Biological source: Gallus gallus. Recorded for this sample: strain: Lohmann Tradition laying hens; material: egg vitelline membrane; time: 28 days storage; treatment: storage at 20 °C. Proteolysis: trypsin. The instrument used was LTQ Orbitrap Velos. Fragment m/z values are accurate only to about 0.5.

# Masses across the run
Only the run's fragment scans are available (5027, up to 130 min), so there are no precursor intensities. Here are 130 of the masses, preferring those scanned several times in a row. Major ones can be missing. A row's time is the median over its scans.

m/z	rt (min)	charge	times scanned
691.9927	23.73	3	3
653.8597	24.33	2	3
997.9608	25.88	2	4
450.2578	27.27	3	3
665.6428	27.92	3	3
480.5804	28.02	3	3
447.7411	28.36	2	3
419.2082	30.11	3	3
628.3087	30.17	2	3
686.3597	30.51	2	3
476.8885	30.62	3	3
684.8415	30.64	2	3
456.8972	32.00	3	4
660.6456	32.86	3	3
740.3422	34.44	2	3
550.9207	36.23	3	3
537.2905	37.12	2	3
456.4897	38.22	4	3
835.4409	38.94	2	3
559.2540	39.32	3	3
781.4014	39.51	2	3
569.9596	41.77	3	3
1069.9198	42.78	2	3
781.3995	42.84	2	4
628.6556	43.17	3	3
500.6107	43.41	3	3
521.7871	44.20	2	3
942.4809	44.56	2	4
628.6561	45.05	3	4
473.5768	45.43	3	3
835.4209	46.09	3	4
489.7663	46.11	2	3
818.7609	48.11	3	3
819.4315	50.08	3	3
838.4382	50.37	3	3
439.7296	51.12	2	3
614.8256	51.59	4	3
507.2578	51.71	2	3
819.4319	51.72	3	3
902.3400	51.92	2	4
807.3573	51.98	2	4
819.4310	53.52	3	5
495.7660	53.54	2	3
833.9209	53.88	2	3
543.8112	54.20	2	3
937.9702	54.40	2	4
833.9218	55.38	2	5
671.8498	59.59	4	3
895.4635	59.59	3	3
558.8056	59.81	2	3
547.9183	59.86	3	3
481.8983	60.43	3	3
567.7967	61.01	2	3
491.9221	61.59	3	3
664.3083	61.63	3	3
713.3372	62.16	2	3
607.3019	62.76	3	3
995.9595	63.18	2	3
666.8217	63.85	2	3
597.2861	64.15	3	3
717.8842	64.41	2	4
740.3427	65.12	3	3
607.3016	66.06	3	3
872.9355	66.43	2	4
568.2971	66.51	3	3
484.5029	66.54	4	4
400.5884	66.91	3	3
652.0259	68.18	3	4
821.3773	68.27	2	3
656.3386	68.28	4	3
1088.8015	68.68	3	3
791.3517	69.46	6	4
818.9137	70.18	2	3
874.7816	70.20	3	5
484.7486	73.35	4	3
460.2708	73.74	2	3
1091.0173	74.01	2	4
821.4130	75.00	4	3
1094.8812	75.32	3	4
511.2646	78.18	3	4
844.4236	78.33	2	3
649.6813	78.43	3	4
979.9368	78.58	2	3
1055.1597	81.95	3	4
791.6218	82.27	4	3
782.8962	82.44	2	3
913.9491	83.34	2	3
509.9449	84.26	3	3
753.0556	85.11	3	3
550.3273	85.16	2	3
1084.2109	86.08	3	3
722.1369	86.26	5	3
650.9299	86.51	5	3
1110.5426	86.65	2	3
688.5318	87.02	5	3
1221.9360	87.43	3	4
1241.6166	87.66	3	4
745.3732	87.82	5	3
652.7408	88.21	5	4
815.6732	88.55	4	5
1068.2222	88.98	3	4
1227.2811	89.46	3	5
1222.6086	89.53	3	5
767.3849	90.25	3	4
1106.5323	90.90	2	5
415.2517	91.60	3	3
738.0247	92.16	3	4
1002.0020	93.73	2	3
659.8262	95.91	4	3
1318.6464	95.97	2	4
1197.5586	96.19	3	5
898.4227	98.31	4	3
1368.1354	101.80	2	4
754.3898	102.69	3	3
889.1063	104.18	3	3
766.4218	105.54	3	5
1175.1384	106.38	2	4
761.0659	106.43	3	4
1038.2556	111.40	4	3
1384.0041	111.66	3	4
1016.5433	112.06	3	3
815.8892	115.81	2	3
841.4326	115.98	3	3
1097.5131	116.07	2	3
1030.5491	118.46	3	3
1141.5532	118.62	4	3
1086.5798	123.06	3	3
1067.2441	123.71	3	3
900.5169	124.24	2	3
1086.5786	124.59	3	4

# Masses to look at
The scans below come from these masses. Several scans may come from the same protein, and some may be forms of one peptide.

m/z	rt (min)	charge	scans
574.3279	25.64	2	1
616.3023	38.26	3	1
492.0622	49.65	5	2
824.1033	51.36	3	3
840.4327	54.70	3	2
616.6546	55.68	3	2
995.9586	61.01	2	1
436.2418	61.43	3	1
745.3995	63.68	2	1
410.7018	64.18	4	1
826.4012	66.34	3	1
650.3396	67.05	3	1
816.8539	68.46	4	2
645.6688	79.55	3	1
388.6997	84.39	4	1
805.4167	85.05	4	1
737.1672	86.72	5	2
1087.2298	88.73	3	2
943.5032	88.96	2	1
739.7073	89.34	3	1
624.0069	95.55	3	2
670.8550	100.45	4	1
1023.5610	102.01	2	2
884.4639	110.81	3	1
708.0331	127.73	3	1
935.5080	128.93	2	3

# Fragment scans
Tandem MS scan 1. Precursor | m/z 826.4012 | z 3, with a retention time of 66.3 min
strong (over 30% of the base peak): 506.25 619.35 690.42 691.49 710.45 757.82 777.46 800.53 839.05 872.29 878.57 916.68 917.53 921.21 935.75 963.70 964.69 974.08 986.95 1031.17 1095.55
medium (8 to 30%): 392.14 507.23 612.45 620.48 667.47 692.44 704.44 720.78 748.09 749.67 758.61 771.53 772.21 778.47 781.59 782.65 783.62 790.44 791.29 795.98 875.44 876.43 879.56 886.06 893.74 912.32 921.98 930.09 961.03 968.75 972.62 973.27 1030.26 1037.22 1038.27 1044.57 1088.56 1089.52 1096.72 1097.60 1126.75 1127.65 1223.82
Top hit: TSLGKVTLYYQQGC[Carbamidomethyl]TSALNC[Carbamidomethyl]GR (almost certain)
Ions assigned: {"y_4": 506.25, "y_4 13C": 507.23, "y_11^2": 612.45, "y_5": 619.35, "y_5 13C": 620.48, "y_12-H2O^2": 667.47, "y_6": 690.42, "y_13^2": 757.82, "y_7": 777.46, "y_7 13C": 778.47, "b_8 or b_14^2": 800.53, "y_8": 878.57, "y_8 13C": 879.56, "b_17-H2O^2": 921.21, "b_17^2": 930.09, "b_9": 963.70, "b_9 13C": 964.69, "y_19^2": 1088.56, "y_10": 1095.55, "y_10 13C": 1096.72, "b_10": 1126.75, "b_10 13C": 1127.65}

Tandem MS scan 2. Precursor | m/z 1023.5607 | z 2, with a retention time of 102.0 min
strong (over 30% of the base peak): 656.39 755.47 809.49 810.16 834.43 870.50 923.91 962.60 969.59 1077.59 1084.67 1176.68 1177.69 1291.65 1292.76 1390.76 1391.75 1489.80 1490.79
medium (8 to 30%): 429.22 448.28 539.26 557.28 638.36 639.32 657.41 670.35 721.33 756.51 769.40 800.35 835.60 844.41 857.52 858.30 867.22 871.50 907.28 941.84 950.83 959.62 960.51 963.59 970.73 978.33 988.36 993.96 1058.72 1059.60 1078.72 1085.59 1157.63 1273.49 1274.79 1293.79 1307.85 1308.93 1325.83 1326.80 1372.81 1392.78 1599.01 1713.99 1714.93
Top hit: SILDKVVDVDKLC[Carbamidomethyl]LDVSK (almost certain)
Ions assigned: {"b_4": 429.22, "y_4": 448.28, "b_5-H2O or y_9^2": 539.26, "b_5": 557.28, "b_6-H2O": 638.36, "b_6": 656.39, "b_6 13C": 657.41, "y_6": 721.33, "b_7": 755.47, "b_7 13C": 756.51, "y_14^2": 809.49, "y_7": 834.43, "y_7 13C": 835.60, "b_15^2": 857.52, "y_15^2": 867.22, "b_8": 870.50, "b_8 13C": 871.50, "y_16^2": 923.91, "y_8": 962.60, "y_8 13C": 963.59, "b_9": 969.59, "b_9 13C": 970.73, "y_9": 1077.59, "y_9 13C": 1078.72, "b_10": 1084.67, "b_10 13C": 1085.59, "y_10": 1176.68, "y_10 13C": 1177.69, "y_11": 1291.65, "y_11 13C": 1292.76, "b_12-H2O": 1307.85, "b_12-H2O 13C": 1308.93, "b_12": 1325.83, "b_12 13C": 1326.80, "y_12": 1390.76, "y_12 13C": 1391.75, "y_13": 1489.80, "y_13 13C": 1490.79, "b_14": 1599.01, "b_15": 1713.99}

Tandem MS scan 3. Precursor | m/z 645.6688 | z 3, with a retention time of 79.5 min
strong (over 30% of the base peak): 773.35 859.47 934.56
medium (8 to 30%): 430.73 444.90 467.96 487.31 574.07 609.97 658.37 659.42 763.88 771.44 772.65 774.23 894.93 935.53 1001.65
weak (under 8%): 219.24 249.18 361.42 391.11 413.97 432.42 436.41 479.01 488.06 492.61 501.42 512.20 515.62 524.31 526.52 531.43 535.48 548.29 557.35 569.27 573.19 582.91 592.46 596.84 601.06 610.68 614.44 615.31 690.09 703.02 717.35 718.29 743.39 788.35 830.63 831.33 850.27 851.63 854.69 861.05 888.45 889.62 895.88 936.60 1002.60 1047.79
Top hit: FAGDNRNLIYITC[Carbamidomethyl]HLK (almost certain)
Ions assigned: {"b_2": 219.24, "b_4": 391.11, "b_8^2": 444.90, "y_7^2": 467.96, "b_5-H2O": 487.31, "b_9^2": 501.42, "y_8^2": 524.31, "y_4": 557.35, "b_10-H2O^2": 574.07, "b_10^2": 582.91, "y_5": 658.37, "y_5 13C": 659.42, "b_12^2": 690.09, "y_12-H2O^2": 763.88, "y_6": 771.44, "y_12^2": 773.35, "y_13^2": 830.63, "b_8": 888.45, "b_8 13C": 889.62, "b_15^2 or y_15^2": 894.93, "y_7": 934.56, "y_7 13C": 935.53, "b_9": 1001.65, "b_9 13C": 1002.60}

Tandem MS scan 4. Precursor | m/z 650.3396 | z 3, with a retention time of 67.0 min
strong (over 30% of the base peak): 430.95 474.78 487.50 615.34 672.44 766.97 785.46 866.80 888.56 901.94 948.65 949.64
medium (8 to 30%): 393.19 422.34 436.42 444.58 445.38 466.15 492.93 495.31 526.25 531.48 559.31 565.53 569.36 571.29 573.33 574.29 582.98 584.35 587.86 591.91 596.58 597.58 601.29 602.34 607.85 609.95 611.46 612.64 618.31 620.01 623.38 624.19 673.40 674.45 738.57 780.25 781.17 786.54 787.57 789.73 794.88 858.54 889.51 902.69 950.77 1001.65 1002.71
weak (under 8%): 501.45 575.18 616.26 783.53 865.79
Against scan 3, the neutral mass is about 14.01 Da heavier. Recurring here: that scan's b_8, b_9, b_9^2 and b_10^2. Moved by the same mass, divided by the ion's charge: scan 3's y_4 to 571.29, y_5 to 672.44, y_6 to 785.46, y_7 to 948.65, y_7^2 to 474.78.
Top hit: FAGDNRNLIYITC[Propionamide]HLK (more likely than not)
Ions assigned: {"y_7^2": 474.78, "b_9^2": 501.45, "y_8^2": 531.48, "y_4": 571.29, "b_10^2": 582.98, "y_9^2": 587.86, "y_5": 672.44, "y_5 13C": 673.40, "y_12^2": 780.25, "y_6": 785.46, "y_6 13C": 786.54, "b_8": 888.56, "b_8 13C": 889.51, "b_15^2 or y_15^2": 901.94, "y_7": 948.65, "y_7 13C": 949.64, "b_9": 1001.65, "b_9 13C": 1002.71}

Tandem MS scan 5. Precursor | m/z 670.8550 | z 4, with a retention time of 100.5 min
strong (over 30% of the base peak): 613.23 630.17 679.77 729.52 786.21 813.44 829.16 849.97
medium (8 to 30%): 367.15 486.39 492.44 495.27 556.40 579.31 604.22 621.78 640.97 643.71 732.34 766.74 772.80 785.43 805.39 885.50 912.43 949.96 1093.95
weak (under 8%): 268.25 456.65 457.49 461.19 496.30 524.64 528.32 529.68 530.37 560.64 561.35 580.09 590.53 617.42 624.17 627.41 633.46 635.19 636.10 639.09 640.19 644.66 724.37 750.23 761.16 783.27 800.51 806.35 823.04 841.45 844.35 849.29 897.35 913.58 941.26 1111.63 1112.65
Top hit: PVAVQC[Carbamidomethyl]QEAQLVVTVHRDLFGTGR (almost certain)
Ions assigned: {"b_3": 268.25, "b_4": 367.15, "y_13^3": 486.39, "b_9^2": 492.44, "b_5": 495.27, "b_10^2": 556.40, "y_10^2": 579.31, "y_11^2": 630.17, "y_12^2": 679.77, "b_7": 783.27, "y_14^2": 785.43, "y_21^3": 805.39, "y_22^3": 829.16, "y_15^2": 849.97, "b_8": 912.43, "b_8 13C": 913.58, "y_19^2": 1093.95, "b_10": 1111.63, "b_10 13C": 1112.65}

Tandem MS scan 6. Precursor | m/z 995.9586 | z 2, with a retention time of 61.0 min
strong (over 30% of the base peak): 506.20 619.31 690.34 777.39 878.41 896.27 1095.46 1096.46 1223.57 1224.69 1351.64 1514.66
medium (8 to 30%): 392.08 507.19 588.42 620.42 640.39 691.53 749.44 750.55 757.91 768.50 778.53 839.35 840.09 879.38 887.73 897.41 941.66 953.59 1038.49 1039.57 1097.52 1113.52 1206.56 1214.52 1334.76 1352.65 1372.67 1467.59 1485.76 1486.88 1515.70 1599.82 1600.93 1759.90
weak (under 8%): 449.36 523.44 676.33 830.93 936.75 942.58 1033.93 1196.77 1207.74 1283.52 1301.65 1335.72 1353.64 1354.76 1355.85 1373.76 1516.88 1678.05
Against scan 1, this peptide measures about 486.28 Da lighter. The peaks in common include scan 1's y_4, y_5, y_6, y_7, y_8, y_10 and y_13^2. Shifted by that mass: scan 1's b_10 to 640.39 (b_5 here).
Top hit: VTLYYQQGC[Carbamidomethyl]TSALNC[Carbamidomethyl]GR (almost certain)
Ions assigned: {"y_3": 392.08, "a_4": 449.36, "y_4": 506.20, "y_4 13C": 507.19, "y_5": 619.31, "y_5 13C": 620.42, "b_5": 640.39, "y_12^2": 676.33, "y_6": 690.34, "y_6 13C": 691.53, "y_13^2": 757.91, "b_6": 768.50, "y_7": 777.39, "y_7 13C": 778.53, "y_14^2": 839.35, "y_8": 878.41, "y_15^2 or b_7": 896.27, "b_8": 953.59, "y_9": 1038.49, "y_9 13C": 1039.57, "y_10": 1095.46, "y_10 13C": 1096.46, "b_9": 1113.52, "y_11-NH3": 1206.56, "y_11-NH3 13C": 1207.74, "b_10": 1214.52, "y_11": 1223.57, "y_11 13C": 1224.69, "b_11-H2O": 1283.52, "b_11": 1301.65, "y_12": 1351.64, "y_12 13C": 1352.65, "b_12": 1372.67, "b_12 13C": 1373.76, "b_13": 1485.76, "b_13 13C": 1486.88, "y_13": 1514.66, "y_13 13C": 1515.70, "b_14": 1599.82, "b_14 13C": 1600.93, "b_15": 1759.90}

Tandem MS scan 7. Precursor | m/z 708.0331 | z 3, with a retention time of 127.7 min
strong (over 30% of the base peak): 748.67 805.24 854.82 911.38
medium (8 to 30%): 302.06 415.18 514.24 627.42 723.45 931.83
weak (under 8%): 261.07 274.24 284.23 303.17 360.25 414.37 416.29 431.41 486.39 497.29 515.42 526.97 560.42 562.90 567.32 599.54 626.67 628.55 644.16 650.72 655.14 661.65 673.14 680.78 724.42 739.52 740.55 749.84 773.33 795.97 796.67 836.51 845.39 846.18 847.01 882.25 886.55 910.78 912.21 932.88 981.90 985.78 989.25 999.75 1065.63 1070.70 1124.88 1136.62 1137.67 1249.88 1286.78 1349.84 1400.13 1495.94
Top hit: DWLVIPDAAAAYIYEAVNK (almost certain)
Ions assigned: {"y_2": 261.07, "a_2": 274.24, "b_2-H2O": 284.23, "b_2": 302.06, "y_3": 360.25, "y_4-NH3": 414.37, "b_3": 415.18, "b_3 13C": 416.29, "y_4": 431.41, "b_4": 514.24, "b_4 13C": 515.42, "y_5": 560.42, "b_5": 627.42, "b_5 13C": 628.55, "b_12^2": 644.16, "y_6": 723.45, "y_14-H2O^2": 739.52, "y_14^2": 748.67, "y_15^2": 805.24, "y_7": 836.51, "y_16^2": 854.82, "b_16^2": 882.25, "y_17^2": 911.38, "b_17^2": 931.83, "y_8": 999.75, "y_9": 1070.70, "b_12": 1286.78, "y_14": 1495.94}

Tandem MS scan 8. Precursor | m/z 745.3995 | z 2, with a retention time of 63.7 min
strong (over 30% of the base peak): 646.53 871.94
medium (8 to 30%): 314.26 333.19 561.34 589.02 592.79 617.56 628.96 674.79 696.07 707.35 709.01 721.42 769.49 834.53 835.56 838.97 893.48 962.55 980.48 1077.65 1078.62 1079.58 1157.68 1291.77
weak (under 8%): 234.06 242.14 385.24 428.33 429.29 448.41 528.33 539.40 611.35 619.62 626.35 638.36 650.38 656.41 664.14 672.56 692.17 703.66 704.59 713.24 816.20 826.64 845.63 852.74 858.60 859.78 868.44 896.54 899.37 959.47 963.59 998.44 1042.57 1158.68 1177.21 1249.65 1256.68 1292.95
Relative to scan 2, this peptide measures about 556.32 Da lighter. The peaks in common include scan 2's y_4, y_6, y_7, y_8, y_9 and y_11. Moved by the same mass: that scan's b_8 to 314.26 (b_3 here), b_10 to 528.33 (b_5 here), b_12 to 769.49 (b_7 here), b_14 to 1042.57 (b_9 here), b_15 to 1157.68 (b_10 here).
Top hit: VVDVDKLC[Carbamidomethyl]LDVSK (almost certain)
Ions assigned: {"b_3": 314.26, "y_3": 333.19, "y_4": 448.41, "b_5": 528.33, "y_9^2": 539.40, "y_5": 561.34, "y_10^2": 589.02, "b_11^2": 628.96, "b_6-H2O": 638.36, "y_11^2": 646.53, "b_6": 656.41, "y_12^2": 696.07, "y_6": 721.42, "b_7": 769.49, "y_7": 834.53, "y_7 13C": 835.56, "y_8": 962.55, "y_8 13C": 963.59, "b_9": 1042.57, "y_9": 1077.65, "y_9 13C": 1078.62, "b_10": 1157.68, "b_11": 1256.68, "y_11": 1291.77, "y_11 13C": 1292.95}

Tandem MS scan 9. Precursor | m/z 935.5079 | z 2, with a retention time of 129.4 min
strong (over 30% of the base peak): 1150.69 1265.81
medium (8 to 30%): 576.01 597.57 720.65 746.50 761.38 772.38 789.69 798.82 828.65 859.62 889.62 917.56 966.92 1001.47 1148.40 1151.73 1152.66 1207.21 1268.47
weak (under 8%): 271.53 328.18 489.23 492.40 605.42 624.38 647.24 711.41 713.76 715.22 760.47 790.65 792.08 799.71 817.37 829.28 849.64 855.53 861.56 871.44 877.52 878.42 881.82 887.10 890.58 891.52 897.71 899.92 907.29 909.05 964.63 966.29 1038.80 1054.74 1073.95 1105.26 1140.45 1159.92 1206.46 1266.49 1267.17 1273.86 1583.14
Top hit: TLINYDPSPASNPVIIR (almost certain)
Ions assigned: {"b_3": 328.18, "y_11^2": 576.01, "y_5": 597.57, "b_5": 605.42, "y_6": 711.41, "y_13^2": 715.22, "b_6": 720.65, "y_14^2": 772.38, "a_7": 789.69, "y_7": 798.82, "b_7": 817.37, "y_15^2": 828.65, "y_9": 966.92, "b_9": 1001.47, "b_10-H2O": 1054.74, "y_11": 1150.69, "y_11 13C": 1151.73, "y_12": 1265.81, "b_12": 1273.86, "b_15": 1583.14}

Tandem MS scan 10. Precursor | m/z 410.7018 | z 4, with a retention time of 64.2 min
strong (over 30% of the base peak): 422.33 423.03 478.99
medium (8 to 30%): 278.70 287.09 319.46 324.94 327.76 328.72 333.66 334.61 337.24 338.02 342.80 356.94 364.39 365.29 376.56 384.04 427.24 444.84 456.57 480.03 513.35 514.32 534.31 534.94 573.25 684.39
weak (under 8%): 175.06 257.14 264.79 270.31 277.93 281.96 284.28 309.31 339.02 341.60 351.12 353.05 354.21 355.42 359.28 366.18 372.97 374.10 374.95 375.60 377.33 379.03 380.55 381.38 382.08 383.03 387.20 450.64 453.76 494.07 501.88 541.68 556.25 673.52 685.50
Top hit: C[Carbamidomethyl]LEEQLGLC[Carbamidomethyl]PLKR with an aluminium ion in place of three protons (+23.958 Da); the site is not settled (highly likely)
Ions assigned: {"y_1": 175.06, "y_5^2": 337.24, "y_7^2": 422.33, "b_3": 427.24, "y_11^3": 456.57, "y_8^2": 478.99, "y_4": 513.35, "y_4 13C": 514.32, "b_4": 556.25, "y_5": 673.52, "b_5": 684.39, "b_5 13C": 685.50}

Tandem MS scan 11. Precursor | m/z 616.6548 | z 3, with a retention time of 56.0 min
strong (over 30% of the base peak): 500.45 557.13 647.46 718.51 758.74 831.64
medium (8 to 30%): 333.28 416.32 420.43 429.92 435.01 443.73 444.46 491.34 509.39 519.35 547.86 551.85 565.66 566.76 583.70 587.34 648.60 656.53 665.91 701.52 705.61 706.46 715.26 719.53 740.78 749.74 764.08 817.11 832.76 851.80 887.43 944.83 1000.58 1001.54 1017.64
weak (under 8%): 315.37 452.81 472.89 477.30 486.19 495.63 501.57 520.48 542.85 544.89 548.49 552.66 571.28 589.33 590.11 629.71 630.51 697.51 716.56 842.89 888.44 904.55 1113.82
Top hit: QSTEHTGYLLAQVSSVK (almost certain)
Ions assigned: {"y_3": 333.28, "y_8^2": 416.32, "y_4": 420.43, "b_8-H2O^2": 443.73, "b_8^2": 452.81, "y_9^2": 472.89, "b_9-H2O^2": 500.45, "b_9^2": 509.39, "y_5": 519.35, "y_5 13C": 520.48, "b_10-H2O^2": 557.13, "y_6": 647.46, "y_6 13C": 648.60, "b_13^2": 715.26, "y_7": 718.51, "y_7 13C": 719.53, "b_14^2": 758.74, "y_15^2": 817.11, "y_8": 831.64, "y_8 13C": 832.76, "b_16^2 or y_16-H2O^2": 851.80, "b_8": 904.55, "b_9": 1017.64}

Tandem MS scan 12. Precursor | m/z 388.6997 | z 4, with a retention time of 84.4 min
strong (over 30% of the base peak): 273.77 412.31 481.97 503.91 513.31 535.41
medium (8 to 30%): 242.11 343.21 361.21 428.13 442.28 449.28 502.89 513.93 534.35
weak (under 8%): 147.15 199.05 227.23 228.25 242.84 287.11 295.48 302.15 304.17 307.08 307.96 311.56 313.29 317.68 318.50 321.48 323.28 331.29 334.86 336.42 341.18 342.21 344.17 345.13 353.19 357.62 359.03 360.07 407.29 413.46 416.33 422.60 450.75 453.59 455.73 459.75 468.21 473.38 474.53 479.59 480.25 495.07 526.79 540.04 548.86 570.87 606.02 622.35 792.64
Top hit: LINAADLTLGPAAC[Carbamidomethyl]K plus an aluminium ion in place of three protons (+23.958 Da), site not determined (highly likely)
Ions assigned: {"y_1": 147.15, "b_2": 227.23, "b_5^2": 242.11, "y_5^2": 273.77, "a_3": 313.29, "b_3": 341.18, "y_3-NH3": 361.21, "b_4": 412.31, "b_4 13C": 413.46, "y_4": 449.28, "b_10^2": 503.91, "y_10^2": 535.41, "b_6": 622.35}

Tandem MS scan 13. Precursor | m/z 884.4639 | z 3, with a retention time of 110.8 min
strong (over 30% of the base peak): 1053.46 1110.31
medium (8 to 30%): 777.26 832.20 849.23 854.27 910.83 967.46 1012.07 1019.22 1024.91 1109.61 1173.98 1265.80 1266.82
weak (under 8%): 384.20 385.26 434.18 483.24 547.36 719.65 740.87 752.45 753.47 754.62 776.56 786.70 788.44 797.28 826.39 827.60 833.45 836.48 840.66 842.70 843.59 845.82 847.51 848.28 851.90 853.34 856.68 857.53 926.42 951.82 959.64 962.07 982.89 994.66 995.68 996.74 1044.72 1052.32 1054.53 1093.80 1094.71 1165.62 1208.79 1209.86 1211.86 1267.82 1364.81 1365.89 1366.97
Top hit: TGFQLGDILNIQAEVSTENHVPLR (almost certain)
Ions assigned: {"y_3": 385.26, "b_4": 434.18, "b_5": 547.36, "b_8 or y_22^3": 832.20, "y_15^2": 854.27, "y_16^2": 910.83, "y_17^2": 967.46, "y_18^2": 1024.91, "y_19^2": 1053.46, "y_20^2": 1109.61}

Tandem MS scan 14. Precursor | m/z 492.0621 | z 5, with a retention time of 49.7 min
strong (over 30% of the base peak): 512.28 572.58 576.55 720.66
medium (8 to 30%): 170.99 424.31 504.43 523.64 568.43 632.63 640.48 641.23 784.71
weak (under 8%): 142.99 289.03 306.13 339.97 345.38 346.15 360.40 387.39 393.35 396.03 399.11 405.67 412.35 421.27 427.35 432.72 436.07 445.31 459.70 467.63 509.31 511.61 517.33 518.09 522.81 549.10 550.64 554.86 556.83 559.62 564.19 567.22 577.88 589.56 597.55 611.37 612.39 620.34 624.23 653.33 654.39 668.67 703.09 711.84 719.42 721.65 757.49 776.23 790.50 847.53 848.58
Top hit: AVAGSHPVAVQC[Carbamidomethyl]QEAQLVVTVHR (almost certain)
Ions assigned: {"b_2": 170.99, "b_11^2": 509.31, "y_4": 512.28, "y_13^3": 523.64, "y_10^2": 576.55, "y_5": 611.37, "y_5 13C": 612.39, "b_7": 620.34, "y_11^2": 640.48, "b_13^2": 653.33, "b_8": 719.42, "y_12^2": 720.66, "y_13^2": 784.71, "b_9": 790.50}

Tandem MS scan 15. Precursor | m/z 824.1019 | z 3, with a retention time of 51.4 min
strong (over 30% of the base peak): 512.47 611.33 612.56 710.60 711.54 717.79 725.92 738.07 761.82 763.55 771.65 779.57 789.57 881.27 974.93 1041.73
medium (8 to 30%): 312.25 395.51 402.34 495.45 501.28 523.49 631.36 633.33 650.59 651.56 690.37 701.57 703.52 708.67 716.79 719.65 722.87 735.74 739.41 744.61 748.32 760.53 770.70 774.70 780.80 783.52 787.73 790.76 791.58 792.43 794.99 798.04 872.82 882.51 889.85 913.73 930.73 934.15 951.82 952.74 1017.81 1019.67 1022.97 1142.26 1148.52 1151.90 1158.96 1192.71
Relative to scan 14, this peptide measures about 14.01 Da heavier. The peaks in common include that scan's b_8, y_4 and y_5. Shifted by that mass, divided by the ion's charge: scan 14's y_13^2 to 791.58.
Top hit: AVAGSHPVAVQC[Propionamide]QEAQLVVTVHR (more likely than not)
Ions assigned: {"y_2": 312.25, "y_4-NH3 or a_6": 495.45, "y_4": 512.47, "b_6": 523.49, "y_5": 611.33, "b_13-H2O^2": 651.56, "b_8-H2O": 701.57, "y_6": 710.60, "y_6 13C": 711.54, "b_8": 719.65, "b_15^2": 760.53, "y_13^2": 791.58, "b_17^2": 881.27, "b_18^2": 930.73, "y_8": 951.82, "y_8 13C": 952.74, "y_17^2": 974.93, "b_11": 1017.81, "y_10": 1151.90}

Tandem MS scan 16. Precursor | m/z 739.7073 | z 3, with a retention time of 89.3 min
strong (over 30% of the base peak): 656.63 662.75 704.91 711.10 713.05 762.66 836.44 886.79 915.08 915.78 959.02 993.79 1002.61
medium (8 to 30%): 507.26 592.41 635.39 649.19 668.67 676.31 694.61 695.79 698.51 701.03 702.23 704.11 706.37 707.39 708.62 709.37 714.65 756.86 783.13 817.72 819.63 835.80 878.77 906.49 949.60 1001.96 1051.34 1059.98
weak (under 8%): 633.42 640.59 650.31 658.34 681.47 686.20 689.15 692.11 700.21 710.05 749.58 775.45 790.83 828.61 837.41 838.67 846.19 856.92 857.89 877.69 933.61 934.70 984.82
Top hit: VDSSGTFVQLHLNLAQTAC[Carbamidomethyl]R (almost certain)
Ions assigned: {"y_4": 507.26, "y_10^2": 592.41, "y_5": 635.39, "y_11^2": 649.19, "y_18^3": 668.67, "b_7-H2O": 676.31, "y_6": 706.37, "y_12^2": 713.05, "b_14^2": 756.86, "y_13^2": 762.66, "b_8-H2O": 775.45, "b_15-H2O^2": 783.13, "y_7": 819.63, "y_14^2": 836.44, "y_15^2": 886.79, "y_16^2": 915.08, "y_18^2": 1001.96, "y_19^2": 1059.98}

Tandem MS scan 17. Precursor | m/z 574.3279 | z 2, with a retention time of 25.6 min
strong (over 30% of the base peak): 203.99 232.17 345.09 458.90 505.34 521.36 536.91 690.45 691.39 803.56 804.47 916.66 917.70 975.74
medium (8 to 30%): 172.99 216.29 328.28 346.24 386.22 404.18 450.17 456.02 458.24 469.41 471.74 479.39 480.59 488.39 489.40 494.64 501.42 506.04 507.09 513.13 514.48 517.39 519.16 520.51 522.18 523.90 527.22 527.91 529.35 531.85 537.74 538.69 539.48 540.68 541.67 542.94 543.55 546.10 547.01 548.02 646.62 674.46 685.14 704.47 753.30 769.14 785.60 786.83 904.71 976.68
Top hit: C[Carbamidomethyl]AIIK[Carbamidomethyl]TSLGK (highly likely)
Ions assigned: {"a_2 or y_2": 203.99, "b_2": 232.17, "b_3": 345.09, "y_4": 404.18, "b_4": 458.24, "y_8^2": 458.90, "y_5": 505.34, "y_6": 690.45, "y_6 13C": 691.39, "y_7": 803.56, "y_7 13C": 804.47, "y_8": 916.66, "y_8 13C": 917.70}

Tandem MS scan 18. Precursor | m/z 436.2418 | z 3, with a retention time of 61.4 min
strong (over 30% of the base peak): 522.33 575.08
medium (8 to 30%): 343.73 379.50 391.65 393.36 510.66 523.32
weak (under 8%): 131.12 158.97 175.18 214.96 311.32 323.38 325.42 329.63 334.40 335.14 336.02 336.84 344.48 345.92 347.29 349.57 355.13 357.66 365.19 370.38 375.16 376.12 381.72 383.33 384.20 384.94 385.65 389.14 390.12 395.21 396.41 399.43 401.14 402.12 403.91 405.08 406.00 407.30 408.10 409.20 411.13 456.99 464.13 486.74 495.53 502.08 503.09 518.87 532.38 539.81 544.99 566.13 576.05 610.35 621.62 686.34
Top hit: SAEERLVFSLR (almost certain)
Ions assigned: {"b_2": 158.97, "y_1": 175.18, "b_6^2": 343.73, "y_3": 375.16, "b_7^2": 393.36, "y_8^2 or b_9^2": 510.66, "y_4": 522.33, "y_4 13C": 523.32, "y_9^2": 575.08, "b_6": 686.34}

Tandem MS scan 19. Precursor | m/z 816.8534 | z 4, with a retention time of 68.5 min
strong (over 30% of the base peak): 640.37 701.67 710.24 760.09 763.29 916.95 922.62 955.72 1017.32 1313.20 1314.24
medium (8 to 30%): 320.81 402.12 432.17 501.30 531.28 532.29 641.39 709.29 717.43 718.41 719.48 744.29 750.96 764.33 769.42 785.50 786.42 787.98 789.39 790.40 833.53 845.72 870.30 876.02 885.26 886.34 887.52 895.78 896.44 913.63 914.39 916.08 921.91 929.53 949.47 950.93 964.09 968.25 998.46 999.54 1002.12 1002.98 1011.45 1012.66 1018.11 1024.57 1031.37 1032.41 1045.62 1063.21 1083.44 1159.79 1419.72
Top hit: NTWVPVEGSRDVC[Carbamidomethyl]NC[Carbamidomethyl]C[Carbamidomethyl]ETGNC[Carbamidomethyl]EPPALSR (highly likely)
Ions assigned: {"y_6^2": 320.81, "b_3": 402.12, "b_4": 501.30, "y_6": 640.37, "y_6 13C": 641.39, "b_13^2": 750.96, "y_7": 769.42, "y_8": 929.53, "b_16^2": 968.25, "y_26^3": 1017.32, "b_17^2": 1032.41, "y_10-NH3 or b_18^2": 1083.44, "b_22^2": 1313.20}

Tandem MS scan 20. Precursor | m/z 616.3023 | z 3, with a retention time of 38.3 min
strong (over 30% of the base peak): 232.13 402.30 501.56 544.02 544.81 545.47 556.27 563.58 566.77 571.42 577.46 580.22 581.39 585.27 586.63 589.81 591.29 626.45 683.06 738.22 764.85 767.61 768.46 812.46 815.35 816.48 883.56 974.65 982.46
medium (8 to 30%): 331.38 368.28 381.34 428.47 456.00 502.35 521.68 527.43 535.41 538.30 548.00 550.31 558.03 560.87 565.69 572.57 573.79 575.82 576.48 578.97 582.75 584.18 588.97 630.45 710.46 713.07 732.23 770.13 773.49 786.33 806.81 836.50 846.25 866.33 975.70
Top hit: TNPAVIPIEC[Carbamidomethyl]HYPRR, carrying an aluminium ion in place of three protons (+23.958 Da) at an undetermined site (highly likely)
Ions assigned: {"y_2": 331.38, "y_3": 428.47, "y_7^2": 521.68, "y_13^3": 544.81, "y_14^3": 582.75, "y_4": 591.29, "y_9^2": 626.45, "y_10^2": 683.06, "b_12^2 or y_5-H2O": 710.46, "y_11^2": 732.23, "y_13^2": 816.48}

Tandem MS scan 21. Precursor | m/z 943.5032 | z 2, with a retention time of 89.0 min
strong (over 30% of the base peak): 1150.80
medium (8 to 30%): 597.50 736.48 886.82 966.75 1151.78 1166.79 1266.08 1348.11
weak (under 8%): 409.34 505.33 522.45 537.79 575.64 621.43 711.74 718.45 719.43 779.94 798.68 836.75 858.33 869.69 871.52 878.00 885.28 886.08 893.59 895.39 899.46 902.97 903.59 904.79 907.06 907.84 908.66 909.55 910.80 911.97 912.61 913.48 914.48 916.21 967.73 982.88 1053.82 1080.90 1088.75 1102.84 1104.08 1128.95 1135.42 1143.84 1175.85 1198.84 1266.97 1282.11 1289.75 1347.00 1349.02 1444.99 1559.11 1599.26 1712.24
Top hit: no peptide assigned

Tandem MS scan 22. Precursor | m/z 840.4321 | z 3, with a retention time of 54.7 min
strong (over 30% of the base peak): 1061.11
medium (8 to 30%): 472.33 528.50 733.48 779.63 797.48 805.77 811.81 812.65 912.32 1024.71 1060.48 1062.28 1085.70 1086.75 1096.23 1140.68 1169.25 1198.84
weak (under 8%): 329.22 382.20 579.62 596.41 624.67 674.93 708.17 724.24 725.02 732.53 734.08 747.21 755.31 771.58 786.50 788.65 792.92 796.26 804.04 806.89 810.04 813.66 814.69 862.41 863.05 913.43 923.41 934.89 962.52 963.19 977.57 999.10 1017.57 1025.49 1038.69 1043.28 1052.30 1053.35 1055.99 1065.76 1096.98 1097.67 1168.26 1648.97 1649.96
Top hit: SPGSAPVTVIYYNDKRPSDIPSR (almost certain)
Ions assigned: {"b_4": 329.22, "b_5-H2O": 382.20, "y_4": 472.33, "b_7": 596.41, "y_7": 771.58, "y_13^2 or y_22-H2O^3": 805.77, "y_22^3": 811.81, "y_14^2": 862.41, "y_15^2": 912.32, "b_17^2": 923.41, "y_16^2": 962.52, "b_19^2": 1024.71, "y_18^2": 1060.48, "y_19^2": 1096.23, "y_21^2": 1168.26}

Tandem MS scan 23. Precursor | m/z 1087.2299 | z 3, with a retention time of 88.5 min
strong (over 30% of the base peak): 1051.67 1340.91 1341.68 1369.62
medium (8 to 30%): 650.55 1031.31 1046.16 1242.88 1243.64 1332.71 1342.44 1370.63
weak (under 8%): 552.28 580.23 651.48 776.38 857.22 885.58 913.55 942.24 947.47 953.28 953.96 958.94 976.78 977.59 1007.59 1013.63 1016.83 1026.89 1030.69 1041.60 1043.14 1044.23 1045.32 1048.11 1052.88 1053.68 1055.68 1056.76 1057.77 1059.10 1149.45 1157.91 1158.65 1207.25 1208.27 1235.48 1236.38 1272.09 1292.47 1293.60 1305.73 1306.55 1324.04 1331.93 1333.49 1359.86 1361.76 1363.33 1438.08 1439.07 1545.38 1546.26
Top hit: AVAGSH[Carbamidomethyl]PVAVQC[Carbamidomethyl]QEAQLVVTVHRDLFGTGR (less likely) or [Carbamidomethyl]-AVAGSHPVAVQC[Carbamidomethyl]QEAQLVVTVHRDLFGTGR (less likely)
Localization is not certain.
Ions assigned (first sequence): {"y_6": 650.55, "y_6 13C": 651.48, "b_20^2": 1051.67, "b_11-H2O": 1056.76, "y_21^2": 1207.25, "y_22^2": 1242.88, "y_23^2": 1292.47, "y_24^2": 1340.91, "y_25^2": 1438.08}

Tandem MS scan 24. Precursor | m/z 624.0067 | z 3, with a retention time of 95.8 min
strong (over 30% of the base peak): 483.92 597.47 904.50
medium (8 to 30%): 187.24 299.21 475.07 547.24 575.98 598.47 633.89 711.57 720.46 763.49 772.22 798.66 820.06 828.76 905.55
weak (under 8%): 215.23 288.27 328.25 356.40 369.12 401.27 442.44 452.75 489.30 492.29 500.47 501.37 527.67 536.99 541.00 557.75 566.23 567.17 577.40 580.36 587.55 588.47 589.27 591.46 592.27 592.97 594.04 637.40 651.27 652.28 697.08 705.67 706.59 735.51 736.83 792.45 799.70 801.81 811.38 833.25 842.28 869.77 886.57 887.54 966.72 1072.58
Same neutral mass as scan 9, at another charge, but 34 min earlier. The peaks in common include that scan's b_6, y_5, y_6, y_7, y_9, y_11^2, y_14^2 and y_15^2.
Top hit: TLINYDPSPASNPVIIR (almost certain)
Ions assigned: {"a_2": 187.24, "b_2": 215.23, "y_2": 288.27, "y_5^2": 299.21, "b_3": 328.25, "b_4": 442.44, "y_9-H2O^2": 475.07, "y_9^2": 483.92, "y_4": 500.47, "b_10^2": 536.99, "y_11^2": 575.98, "y_5": 597.47, "y_5 13C": 598.47, "b_12^2": 637.40, "y_6": 711.57, "b_6": 720.46, "b_14^2": 735.51, "y_14^2": 772.22, "y_7": 798.66, "y_7 13C": 799.70, "y_15^2": 828.76, "b_8-H2O": 886.57, "b_8": 904.50, "b_8 13C": 905.55, "y_9": 966.72, "b_10": 1072.58}

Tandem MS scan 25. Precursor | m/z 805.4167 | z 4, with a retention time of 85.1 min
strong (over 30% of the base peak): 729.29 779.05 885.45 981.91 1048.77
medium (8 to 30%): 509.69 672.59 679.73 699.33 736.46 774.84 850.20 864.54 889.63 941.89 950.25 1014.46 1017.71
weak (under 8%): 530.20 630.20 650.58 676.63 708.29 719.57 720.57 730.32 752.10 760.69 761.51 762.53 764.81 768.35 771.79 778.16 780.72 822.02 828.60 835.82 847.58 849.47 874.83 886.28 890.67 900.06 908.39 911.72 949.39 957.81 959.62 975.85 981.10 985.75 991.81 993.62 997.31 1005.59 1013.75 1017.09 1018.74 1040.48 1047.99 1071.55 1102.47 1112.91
Top hit: AVAGSH[Oxidation]PVAVQC[Carbamidomethyl]QEAQLVVTVHRDLFGTGR (less likely) or AVAGSHP[Oxidation]VAVQC[Carbamidomethyl]QEAQLVVTVHRDLFGTGR (less likely)
Localization is not certain.
Ions assigned (first sequence): {"y_12^2": 679.73, "y_13^2 or y_19^3": 729.29, "y_16^2": 885.45}

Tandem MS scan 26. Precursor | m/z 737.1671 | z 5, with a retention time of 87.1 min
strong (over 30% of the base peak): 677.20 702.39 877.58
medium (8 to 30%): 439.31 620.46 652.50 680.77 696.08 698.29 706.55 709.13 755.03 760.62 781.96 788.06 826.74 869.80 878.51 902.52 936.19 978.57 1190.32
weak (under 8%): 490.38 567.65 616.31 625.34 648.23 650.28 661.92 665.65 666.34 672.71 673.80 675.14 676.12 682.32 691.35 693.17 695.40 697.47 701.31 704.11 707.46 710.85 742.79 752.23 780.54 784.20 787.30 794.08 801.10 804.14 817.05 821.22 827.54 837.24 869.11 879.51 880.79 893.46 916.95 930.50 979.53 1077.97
Top hit: no confident match

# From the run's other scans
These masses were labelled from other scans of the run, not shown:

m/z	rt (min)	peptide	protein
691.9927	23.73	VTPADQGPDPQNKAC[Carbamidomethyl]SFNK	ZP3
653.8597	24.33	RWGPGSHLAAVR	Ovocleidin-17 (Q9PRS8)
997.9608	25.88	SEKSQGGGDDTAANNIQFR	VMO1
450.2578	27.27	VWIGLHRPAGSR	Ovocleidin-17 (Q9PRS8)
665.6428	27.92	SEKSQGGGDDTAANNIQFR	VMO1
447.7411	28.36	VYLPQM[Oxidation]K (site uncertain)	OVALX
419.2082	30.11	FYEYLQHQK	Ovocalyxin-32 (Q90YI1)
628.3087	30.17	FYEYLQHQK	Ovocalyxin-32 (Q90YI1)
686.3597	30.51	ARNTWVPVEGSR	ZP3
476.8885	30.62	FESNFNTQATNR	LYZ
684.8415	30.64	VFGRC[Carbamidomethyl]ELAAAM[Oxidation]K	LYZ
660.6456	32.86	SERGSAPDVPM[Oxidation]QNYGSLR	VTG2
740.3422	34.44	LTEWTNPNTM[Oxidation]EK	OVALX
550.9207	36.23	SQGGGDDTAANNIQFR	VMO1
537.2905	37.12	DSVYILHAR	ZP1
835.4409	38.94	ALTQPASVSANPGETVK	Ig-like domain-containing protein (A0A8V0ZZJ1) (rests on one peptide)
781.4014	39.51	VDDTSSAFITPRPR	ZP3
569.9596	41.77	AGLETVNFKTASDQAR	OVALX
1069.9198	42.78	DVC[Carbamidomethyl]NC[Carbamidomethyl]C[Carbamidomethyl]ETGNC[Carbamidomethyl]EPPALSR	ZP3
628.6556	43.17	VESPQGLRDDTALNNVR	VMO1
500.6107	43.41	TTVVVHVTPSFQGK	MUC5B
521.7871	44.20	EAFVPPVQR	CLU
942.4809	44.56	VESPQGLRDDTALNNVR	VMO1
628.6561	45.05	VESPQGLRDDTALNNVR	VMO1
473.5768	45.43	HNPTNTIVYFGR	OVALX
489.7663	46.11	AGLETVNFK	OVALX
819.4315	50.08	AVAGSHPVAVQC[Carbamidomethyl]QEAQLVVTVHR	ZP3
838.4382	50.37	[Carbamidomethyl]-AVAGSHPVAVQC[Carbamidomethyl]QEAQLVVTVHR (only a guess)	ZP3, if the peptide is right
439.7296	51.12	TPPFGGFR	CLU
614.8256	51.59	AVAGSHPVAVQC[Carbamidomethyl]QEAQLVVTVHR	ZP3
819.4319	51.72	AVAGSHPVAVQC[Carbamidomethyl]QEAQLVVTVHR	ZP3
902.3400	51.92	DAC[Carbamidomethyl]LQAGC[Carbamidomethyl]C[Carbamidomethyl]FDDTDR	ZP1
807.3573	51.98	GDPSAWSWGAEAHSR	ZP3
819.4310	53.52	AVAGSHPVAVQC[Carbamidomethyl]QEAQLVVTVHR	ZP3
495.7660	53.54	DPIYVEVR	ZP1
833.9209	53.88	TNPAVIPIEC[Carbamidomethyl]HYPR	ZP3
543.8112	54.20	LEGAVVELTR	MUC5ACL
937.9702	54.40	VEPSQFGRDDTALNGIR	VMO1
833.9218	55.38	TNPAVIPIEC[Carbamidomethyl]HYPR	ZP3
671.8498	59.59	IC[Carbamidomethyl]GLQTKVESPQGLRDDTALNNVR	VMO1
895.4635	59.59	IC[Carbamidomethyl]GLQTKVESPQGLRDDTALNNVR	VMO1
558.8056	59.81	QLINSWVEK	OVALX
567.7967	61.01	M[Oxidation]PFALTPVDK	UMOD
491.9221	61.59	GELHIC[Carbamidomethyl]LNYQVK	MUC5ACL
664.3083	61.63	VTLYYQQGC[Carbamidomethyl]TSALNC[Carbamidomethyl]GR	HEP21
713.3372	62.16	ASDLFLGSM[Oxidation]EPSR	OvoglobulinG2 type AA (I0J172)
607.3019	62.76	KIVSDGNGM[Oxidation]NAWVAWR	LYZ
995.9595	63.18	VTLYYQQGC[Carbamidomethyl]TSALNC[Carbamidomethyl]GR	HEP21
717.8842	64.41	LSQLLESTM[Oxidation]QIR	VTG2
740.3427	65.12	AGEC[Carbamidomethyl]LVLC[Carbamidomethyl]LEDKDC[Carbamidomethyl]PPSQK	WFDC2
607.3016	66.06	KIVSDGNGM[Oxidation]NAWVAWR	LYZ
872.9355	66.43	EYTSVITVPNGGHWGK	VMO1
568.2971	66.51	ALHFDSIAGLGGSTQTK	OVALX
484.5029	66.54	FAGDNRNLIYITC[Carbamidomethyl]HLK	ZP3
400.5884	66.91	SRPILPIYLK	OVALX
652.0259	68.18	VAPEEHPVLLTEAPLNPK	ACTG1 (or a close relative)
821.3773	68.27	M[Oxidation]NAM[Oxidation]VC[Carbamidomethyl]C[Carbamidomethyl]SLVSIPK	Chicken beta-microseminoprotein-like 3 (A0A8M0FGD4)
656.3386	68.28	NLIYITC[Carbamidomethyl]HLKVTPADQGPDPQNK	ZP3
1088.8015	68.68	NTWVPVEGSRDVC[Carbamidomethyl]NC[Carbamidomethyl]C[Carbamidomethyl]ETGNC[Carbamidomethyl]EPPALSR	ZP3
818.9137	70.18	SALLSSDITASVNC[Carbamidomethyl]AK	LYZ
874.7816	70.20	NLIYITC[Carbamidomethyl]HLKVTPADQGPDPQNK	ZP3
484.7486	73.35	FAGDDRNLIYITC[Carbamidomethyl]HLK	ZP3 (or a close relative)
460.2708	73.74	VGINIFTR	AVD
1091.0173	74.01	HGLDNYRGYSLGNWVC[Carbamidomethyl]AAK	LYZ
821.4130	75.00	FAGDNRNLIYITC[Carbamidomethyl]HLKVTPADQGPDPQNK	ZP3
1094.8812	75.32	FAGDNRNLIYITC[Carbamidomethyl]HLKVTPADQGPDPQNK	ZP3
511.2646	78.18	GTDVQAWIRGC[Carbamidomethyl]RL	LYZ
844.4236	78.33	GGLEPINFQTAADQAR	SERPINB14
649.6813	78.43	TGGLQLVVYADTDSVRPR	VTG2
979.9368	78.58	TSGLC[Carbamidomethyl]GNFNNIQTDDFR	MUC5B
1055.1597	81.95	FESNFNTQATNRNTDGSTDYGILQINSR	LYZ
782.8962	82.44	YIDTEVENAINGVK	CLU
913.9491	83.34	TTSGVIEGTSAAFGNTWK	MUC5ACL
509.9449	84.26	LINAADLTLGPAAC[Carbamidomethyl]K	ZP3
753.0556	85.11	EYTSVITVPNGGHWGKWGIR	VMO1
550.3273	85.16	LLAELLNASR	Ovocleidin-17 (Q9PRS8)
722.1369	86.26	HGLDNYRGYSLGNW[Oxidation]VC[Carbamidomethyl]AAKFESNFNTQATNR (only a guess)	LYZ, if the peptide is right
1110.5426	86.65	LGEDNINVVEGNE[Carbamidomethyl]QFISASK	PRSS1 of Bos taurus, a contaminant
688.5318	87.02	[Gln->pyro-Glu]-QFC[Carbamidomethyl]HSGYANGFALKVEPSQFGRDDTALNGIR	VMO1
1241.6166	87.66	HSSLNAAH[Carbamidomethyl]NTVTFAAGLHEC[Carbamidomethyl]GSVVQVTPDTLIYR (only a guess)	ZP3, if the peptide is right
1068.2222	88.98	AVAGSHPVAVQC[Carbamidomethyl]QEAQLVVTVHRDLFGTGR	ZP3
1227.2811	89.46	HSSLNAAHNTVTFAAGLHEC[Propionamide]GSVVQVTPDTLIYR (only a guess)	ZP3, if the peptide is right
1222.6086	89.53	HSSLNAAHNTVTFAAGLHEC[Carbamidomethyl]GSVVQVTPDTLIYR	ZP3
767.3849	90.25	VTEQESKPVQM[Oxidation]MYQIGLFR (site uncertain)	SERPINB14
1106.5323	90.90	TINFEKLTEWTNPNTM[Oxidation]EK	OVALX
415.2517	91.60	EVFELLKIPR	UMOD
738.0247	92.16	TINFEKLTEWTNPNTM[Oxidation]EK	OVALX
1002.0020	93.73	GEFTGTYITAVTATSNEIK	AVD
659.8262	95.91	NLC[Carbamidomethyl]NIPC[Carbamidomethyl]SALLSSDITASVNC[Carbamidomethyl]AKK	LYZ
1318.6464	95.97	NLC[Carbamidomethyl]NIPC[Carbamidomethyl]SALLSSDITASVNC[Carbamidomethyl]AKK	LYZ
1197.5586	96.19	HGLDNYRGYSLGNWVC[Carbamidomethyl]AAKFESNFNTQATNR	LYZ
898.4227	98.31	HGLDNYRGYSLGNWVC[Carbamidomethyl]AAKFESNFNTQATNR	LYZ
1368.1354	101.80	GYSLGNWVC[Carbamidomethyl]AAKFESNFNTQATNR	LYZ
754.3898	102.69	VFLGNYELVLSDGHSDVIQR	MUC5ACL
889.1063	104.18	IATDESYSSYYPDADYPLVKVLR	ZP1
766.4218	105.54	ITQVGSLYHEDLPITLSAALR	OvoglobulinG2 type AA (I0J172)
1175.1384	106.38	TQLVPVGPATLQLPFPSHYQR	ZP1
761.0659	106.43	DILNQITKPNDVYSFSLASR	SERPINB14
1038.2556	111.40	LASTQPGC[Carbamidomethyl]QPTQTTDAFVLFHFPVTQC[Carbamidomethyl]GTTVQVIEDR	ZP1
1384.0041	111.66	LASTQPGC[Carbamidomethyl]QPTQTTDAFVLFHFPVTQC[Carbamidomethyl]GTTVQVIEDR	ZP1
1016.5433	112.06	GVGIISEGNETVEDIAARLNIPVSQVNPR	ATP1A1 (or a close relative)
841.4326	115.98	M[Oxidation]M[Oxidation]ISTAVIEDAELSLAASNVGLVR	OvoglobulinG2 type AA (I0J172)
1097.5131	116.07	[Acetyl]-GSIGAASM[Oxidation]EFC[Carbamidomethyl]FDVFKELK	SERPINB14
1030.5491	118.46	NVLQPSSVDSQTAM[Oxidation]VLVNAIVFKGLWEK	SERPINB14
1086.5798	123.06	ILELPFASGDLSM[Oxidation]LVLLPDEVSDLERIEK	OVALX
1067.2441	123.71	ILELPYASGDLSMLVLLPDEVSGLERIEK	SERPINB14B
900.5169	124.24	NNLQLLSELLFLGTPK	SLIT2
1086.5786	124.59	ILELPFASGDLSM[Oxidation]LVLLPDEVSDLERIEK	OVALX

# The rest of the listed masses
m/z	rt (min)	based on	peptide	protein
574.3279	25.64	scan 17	C[Carbamidomethyl]AIIK[Carbamidomethyl]TSLGK	HEP21
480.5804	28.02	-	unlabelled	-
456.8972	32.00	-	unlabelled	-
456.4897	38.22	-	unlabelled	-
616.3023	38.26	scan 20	TNPAVIPIEC[Carbamidomethyl]HYPRR with an aluminium ion in place of three protons (+23.958 Da); the site is not settled	ZP3
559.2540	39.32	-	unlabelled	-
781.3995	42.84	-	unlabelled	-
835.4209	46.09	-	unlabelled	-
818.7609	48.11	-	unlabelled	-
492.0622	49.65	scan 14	AVAGSHPVAVQC[Carbamidomethyl]QEAQLVVTVHR	ZP3
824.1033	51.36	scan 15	AVAGSHPVAVQC[Propionamide]QEAQLVVTVHR (uncertain)	ZP3, if the peptide is right
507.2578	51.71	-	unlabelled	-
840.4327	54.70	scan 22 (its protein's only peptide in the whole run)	SPGSAPVTVIYYNDKRPSDIPSR	Ig-like domain-containing protein (A0A8V0ZVP0) (rests on one peptide)
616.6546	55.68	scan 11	QSTEHTGYLLAQVSSVK	Ovocalyxin-32 (Q90YI1)
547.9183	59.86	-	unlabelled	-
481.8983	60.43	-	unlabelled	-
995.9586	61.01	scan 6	VTLYYQQGC[Carbamidomethyl]TSALNC[Carbamidomethyl]GR	HEP21
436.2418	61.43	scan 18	SAEERLVFSLR	ZP3
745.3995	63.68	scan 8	VVDVDKLC[Carbamidomethyl]LDVSK	OvoglobulinG2 type AA (I0J172)
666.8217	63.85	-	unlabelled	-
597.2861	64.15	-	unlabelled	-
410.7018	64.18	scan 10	C[Carbamidomethyl]LEEQLGLC[Carbamidomethyl]PLKR plus an aluminium ion in place of three protons (+23.958 Da), site not determined	GAL11
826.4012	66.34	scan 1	TSLGKVTLYYQQGC[Carbamidomethyl]TSALNC[Carbamidomethyl]GR	HEP21
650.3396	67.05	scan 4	FAGDNRNLIYITC[Propionamide]HLK (uncertain)	ZP3, if the peptide is right
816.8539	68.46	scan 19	NTWVPVEGSRDVC[Carbamidomethyl]NC[Carbamidomethyl]C[Carbamidomethyl]ETGNC[Carbamidomethyl]EPPALSR	ZP3
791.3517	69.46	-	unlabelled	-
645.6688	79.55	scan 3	FAGDNRNLIYITC[Carbamidomethyl]HLK	ZP3
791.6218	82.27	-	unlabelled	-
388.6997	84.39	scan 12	LINAADLTLGPAAC[Carbamidomethyl]K and an aluminium ion in place of three protons (+23.958 Da), position not fixed by the fragments	ZP3
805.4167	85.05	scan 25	AVAGSH[Oxidation]PVAVQC[Carbamidomethyl]QEAQLVVTVHRDLFGTGR (only a guess)	ZP3, if the peptide is right
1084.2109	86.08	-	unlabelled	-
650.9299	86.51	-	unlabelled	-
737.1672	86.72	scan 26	unlabelled	-
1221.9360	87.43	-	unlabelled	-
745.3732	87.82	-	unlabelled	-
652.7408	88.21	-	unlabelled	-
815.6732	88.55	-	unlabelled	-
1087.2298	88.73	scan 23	AVAGSH[Carbamidomethyl]PVAVQC[Carbamidomethyl]QEAQLVVTVHRDLFGTGR (only a guess)	ZP3, if the peptide is right
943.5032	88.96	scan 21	unlabelled	-
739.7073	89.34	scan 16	VDSSGTFVQLHLNLAQTAC[Carbamidomethyl]R	Retinoic acid receptor responder protein 2 (A0A0K0PUH6)
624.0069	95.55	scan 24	TLINYDPSPASNPVIIR	ZP3
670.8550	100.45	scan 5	PVAVQC[Carbamidomethyl]QEAQLVVTVHRDLFGTGR	ZP3
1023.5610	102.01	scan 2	SILDKVVDVDKLC[Carbamidomethyl]LDVSK	OvoglobulinG2 type AA (I0J172)
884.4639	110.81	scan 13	TGFQLGDILNIQAEVSTENHVPLR	ZP3
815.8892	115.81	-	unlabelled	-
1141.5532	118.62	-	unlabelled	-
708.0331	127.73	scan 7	DWLVIPDAAAAYIYEAVNK	Apovitellenin-1 (P02659)
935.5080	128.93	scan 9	TLINYDPSPASNPVIIR	ZP3

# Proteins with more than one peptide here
- Scans 1, 6 and 17: 3 peptides of HEP21 secreted LY6/PLAUR domain containing, MHCB region (HEP21, E6N1V2). These scans cover residues 49-75 of its 107 residues.
- Scans 2 and 8: 2 peptides of OvoglobulinG2 type AA (G2, I0J172). These scans cover residues 149-166 of its 439 residues.
- Scans 3, 5, 9, 12, 13, 14, 18, 19, 20 and 24: 9 peptides of Zona pellucida sperm-binding protein 3 (ZP3, P79762). These scans cover residues 47-91, 126-157, 177-187, 200-223, 283-298 and 320-347 of its 437 residues. Scans 4, 15, 23 and 25 may belong here too.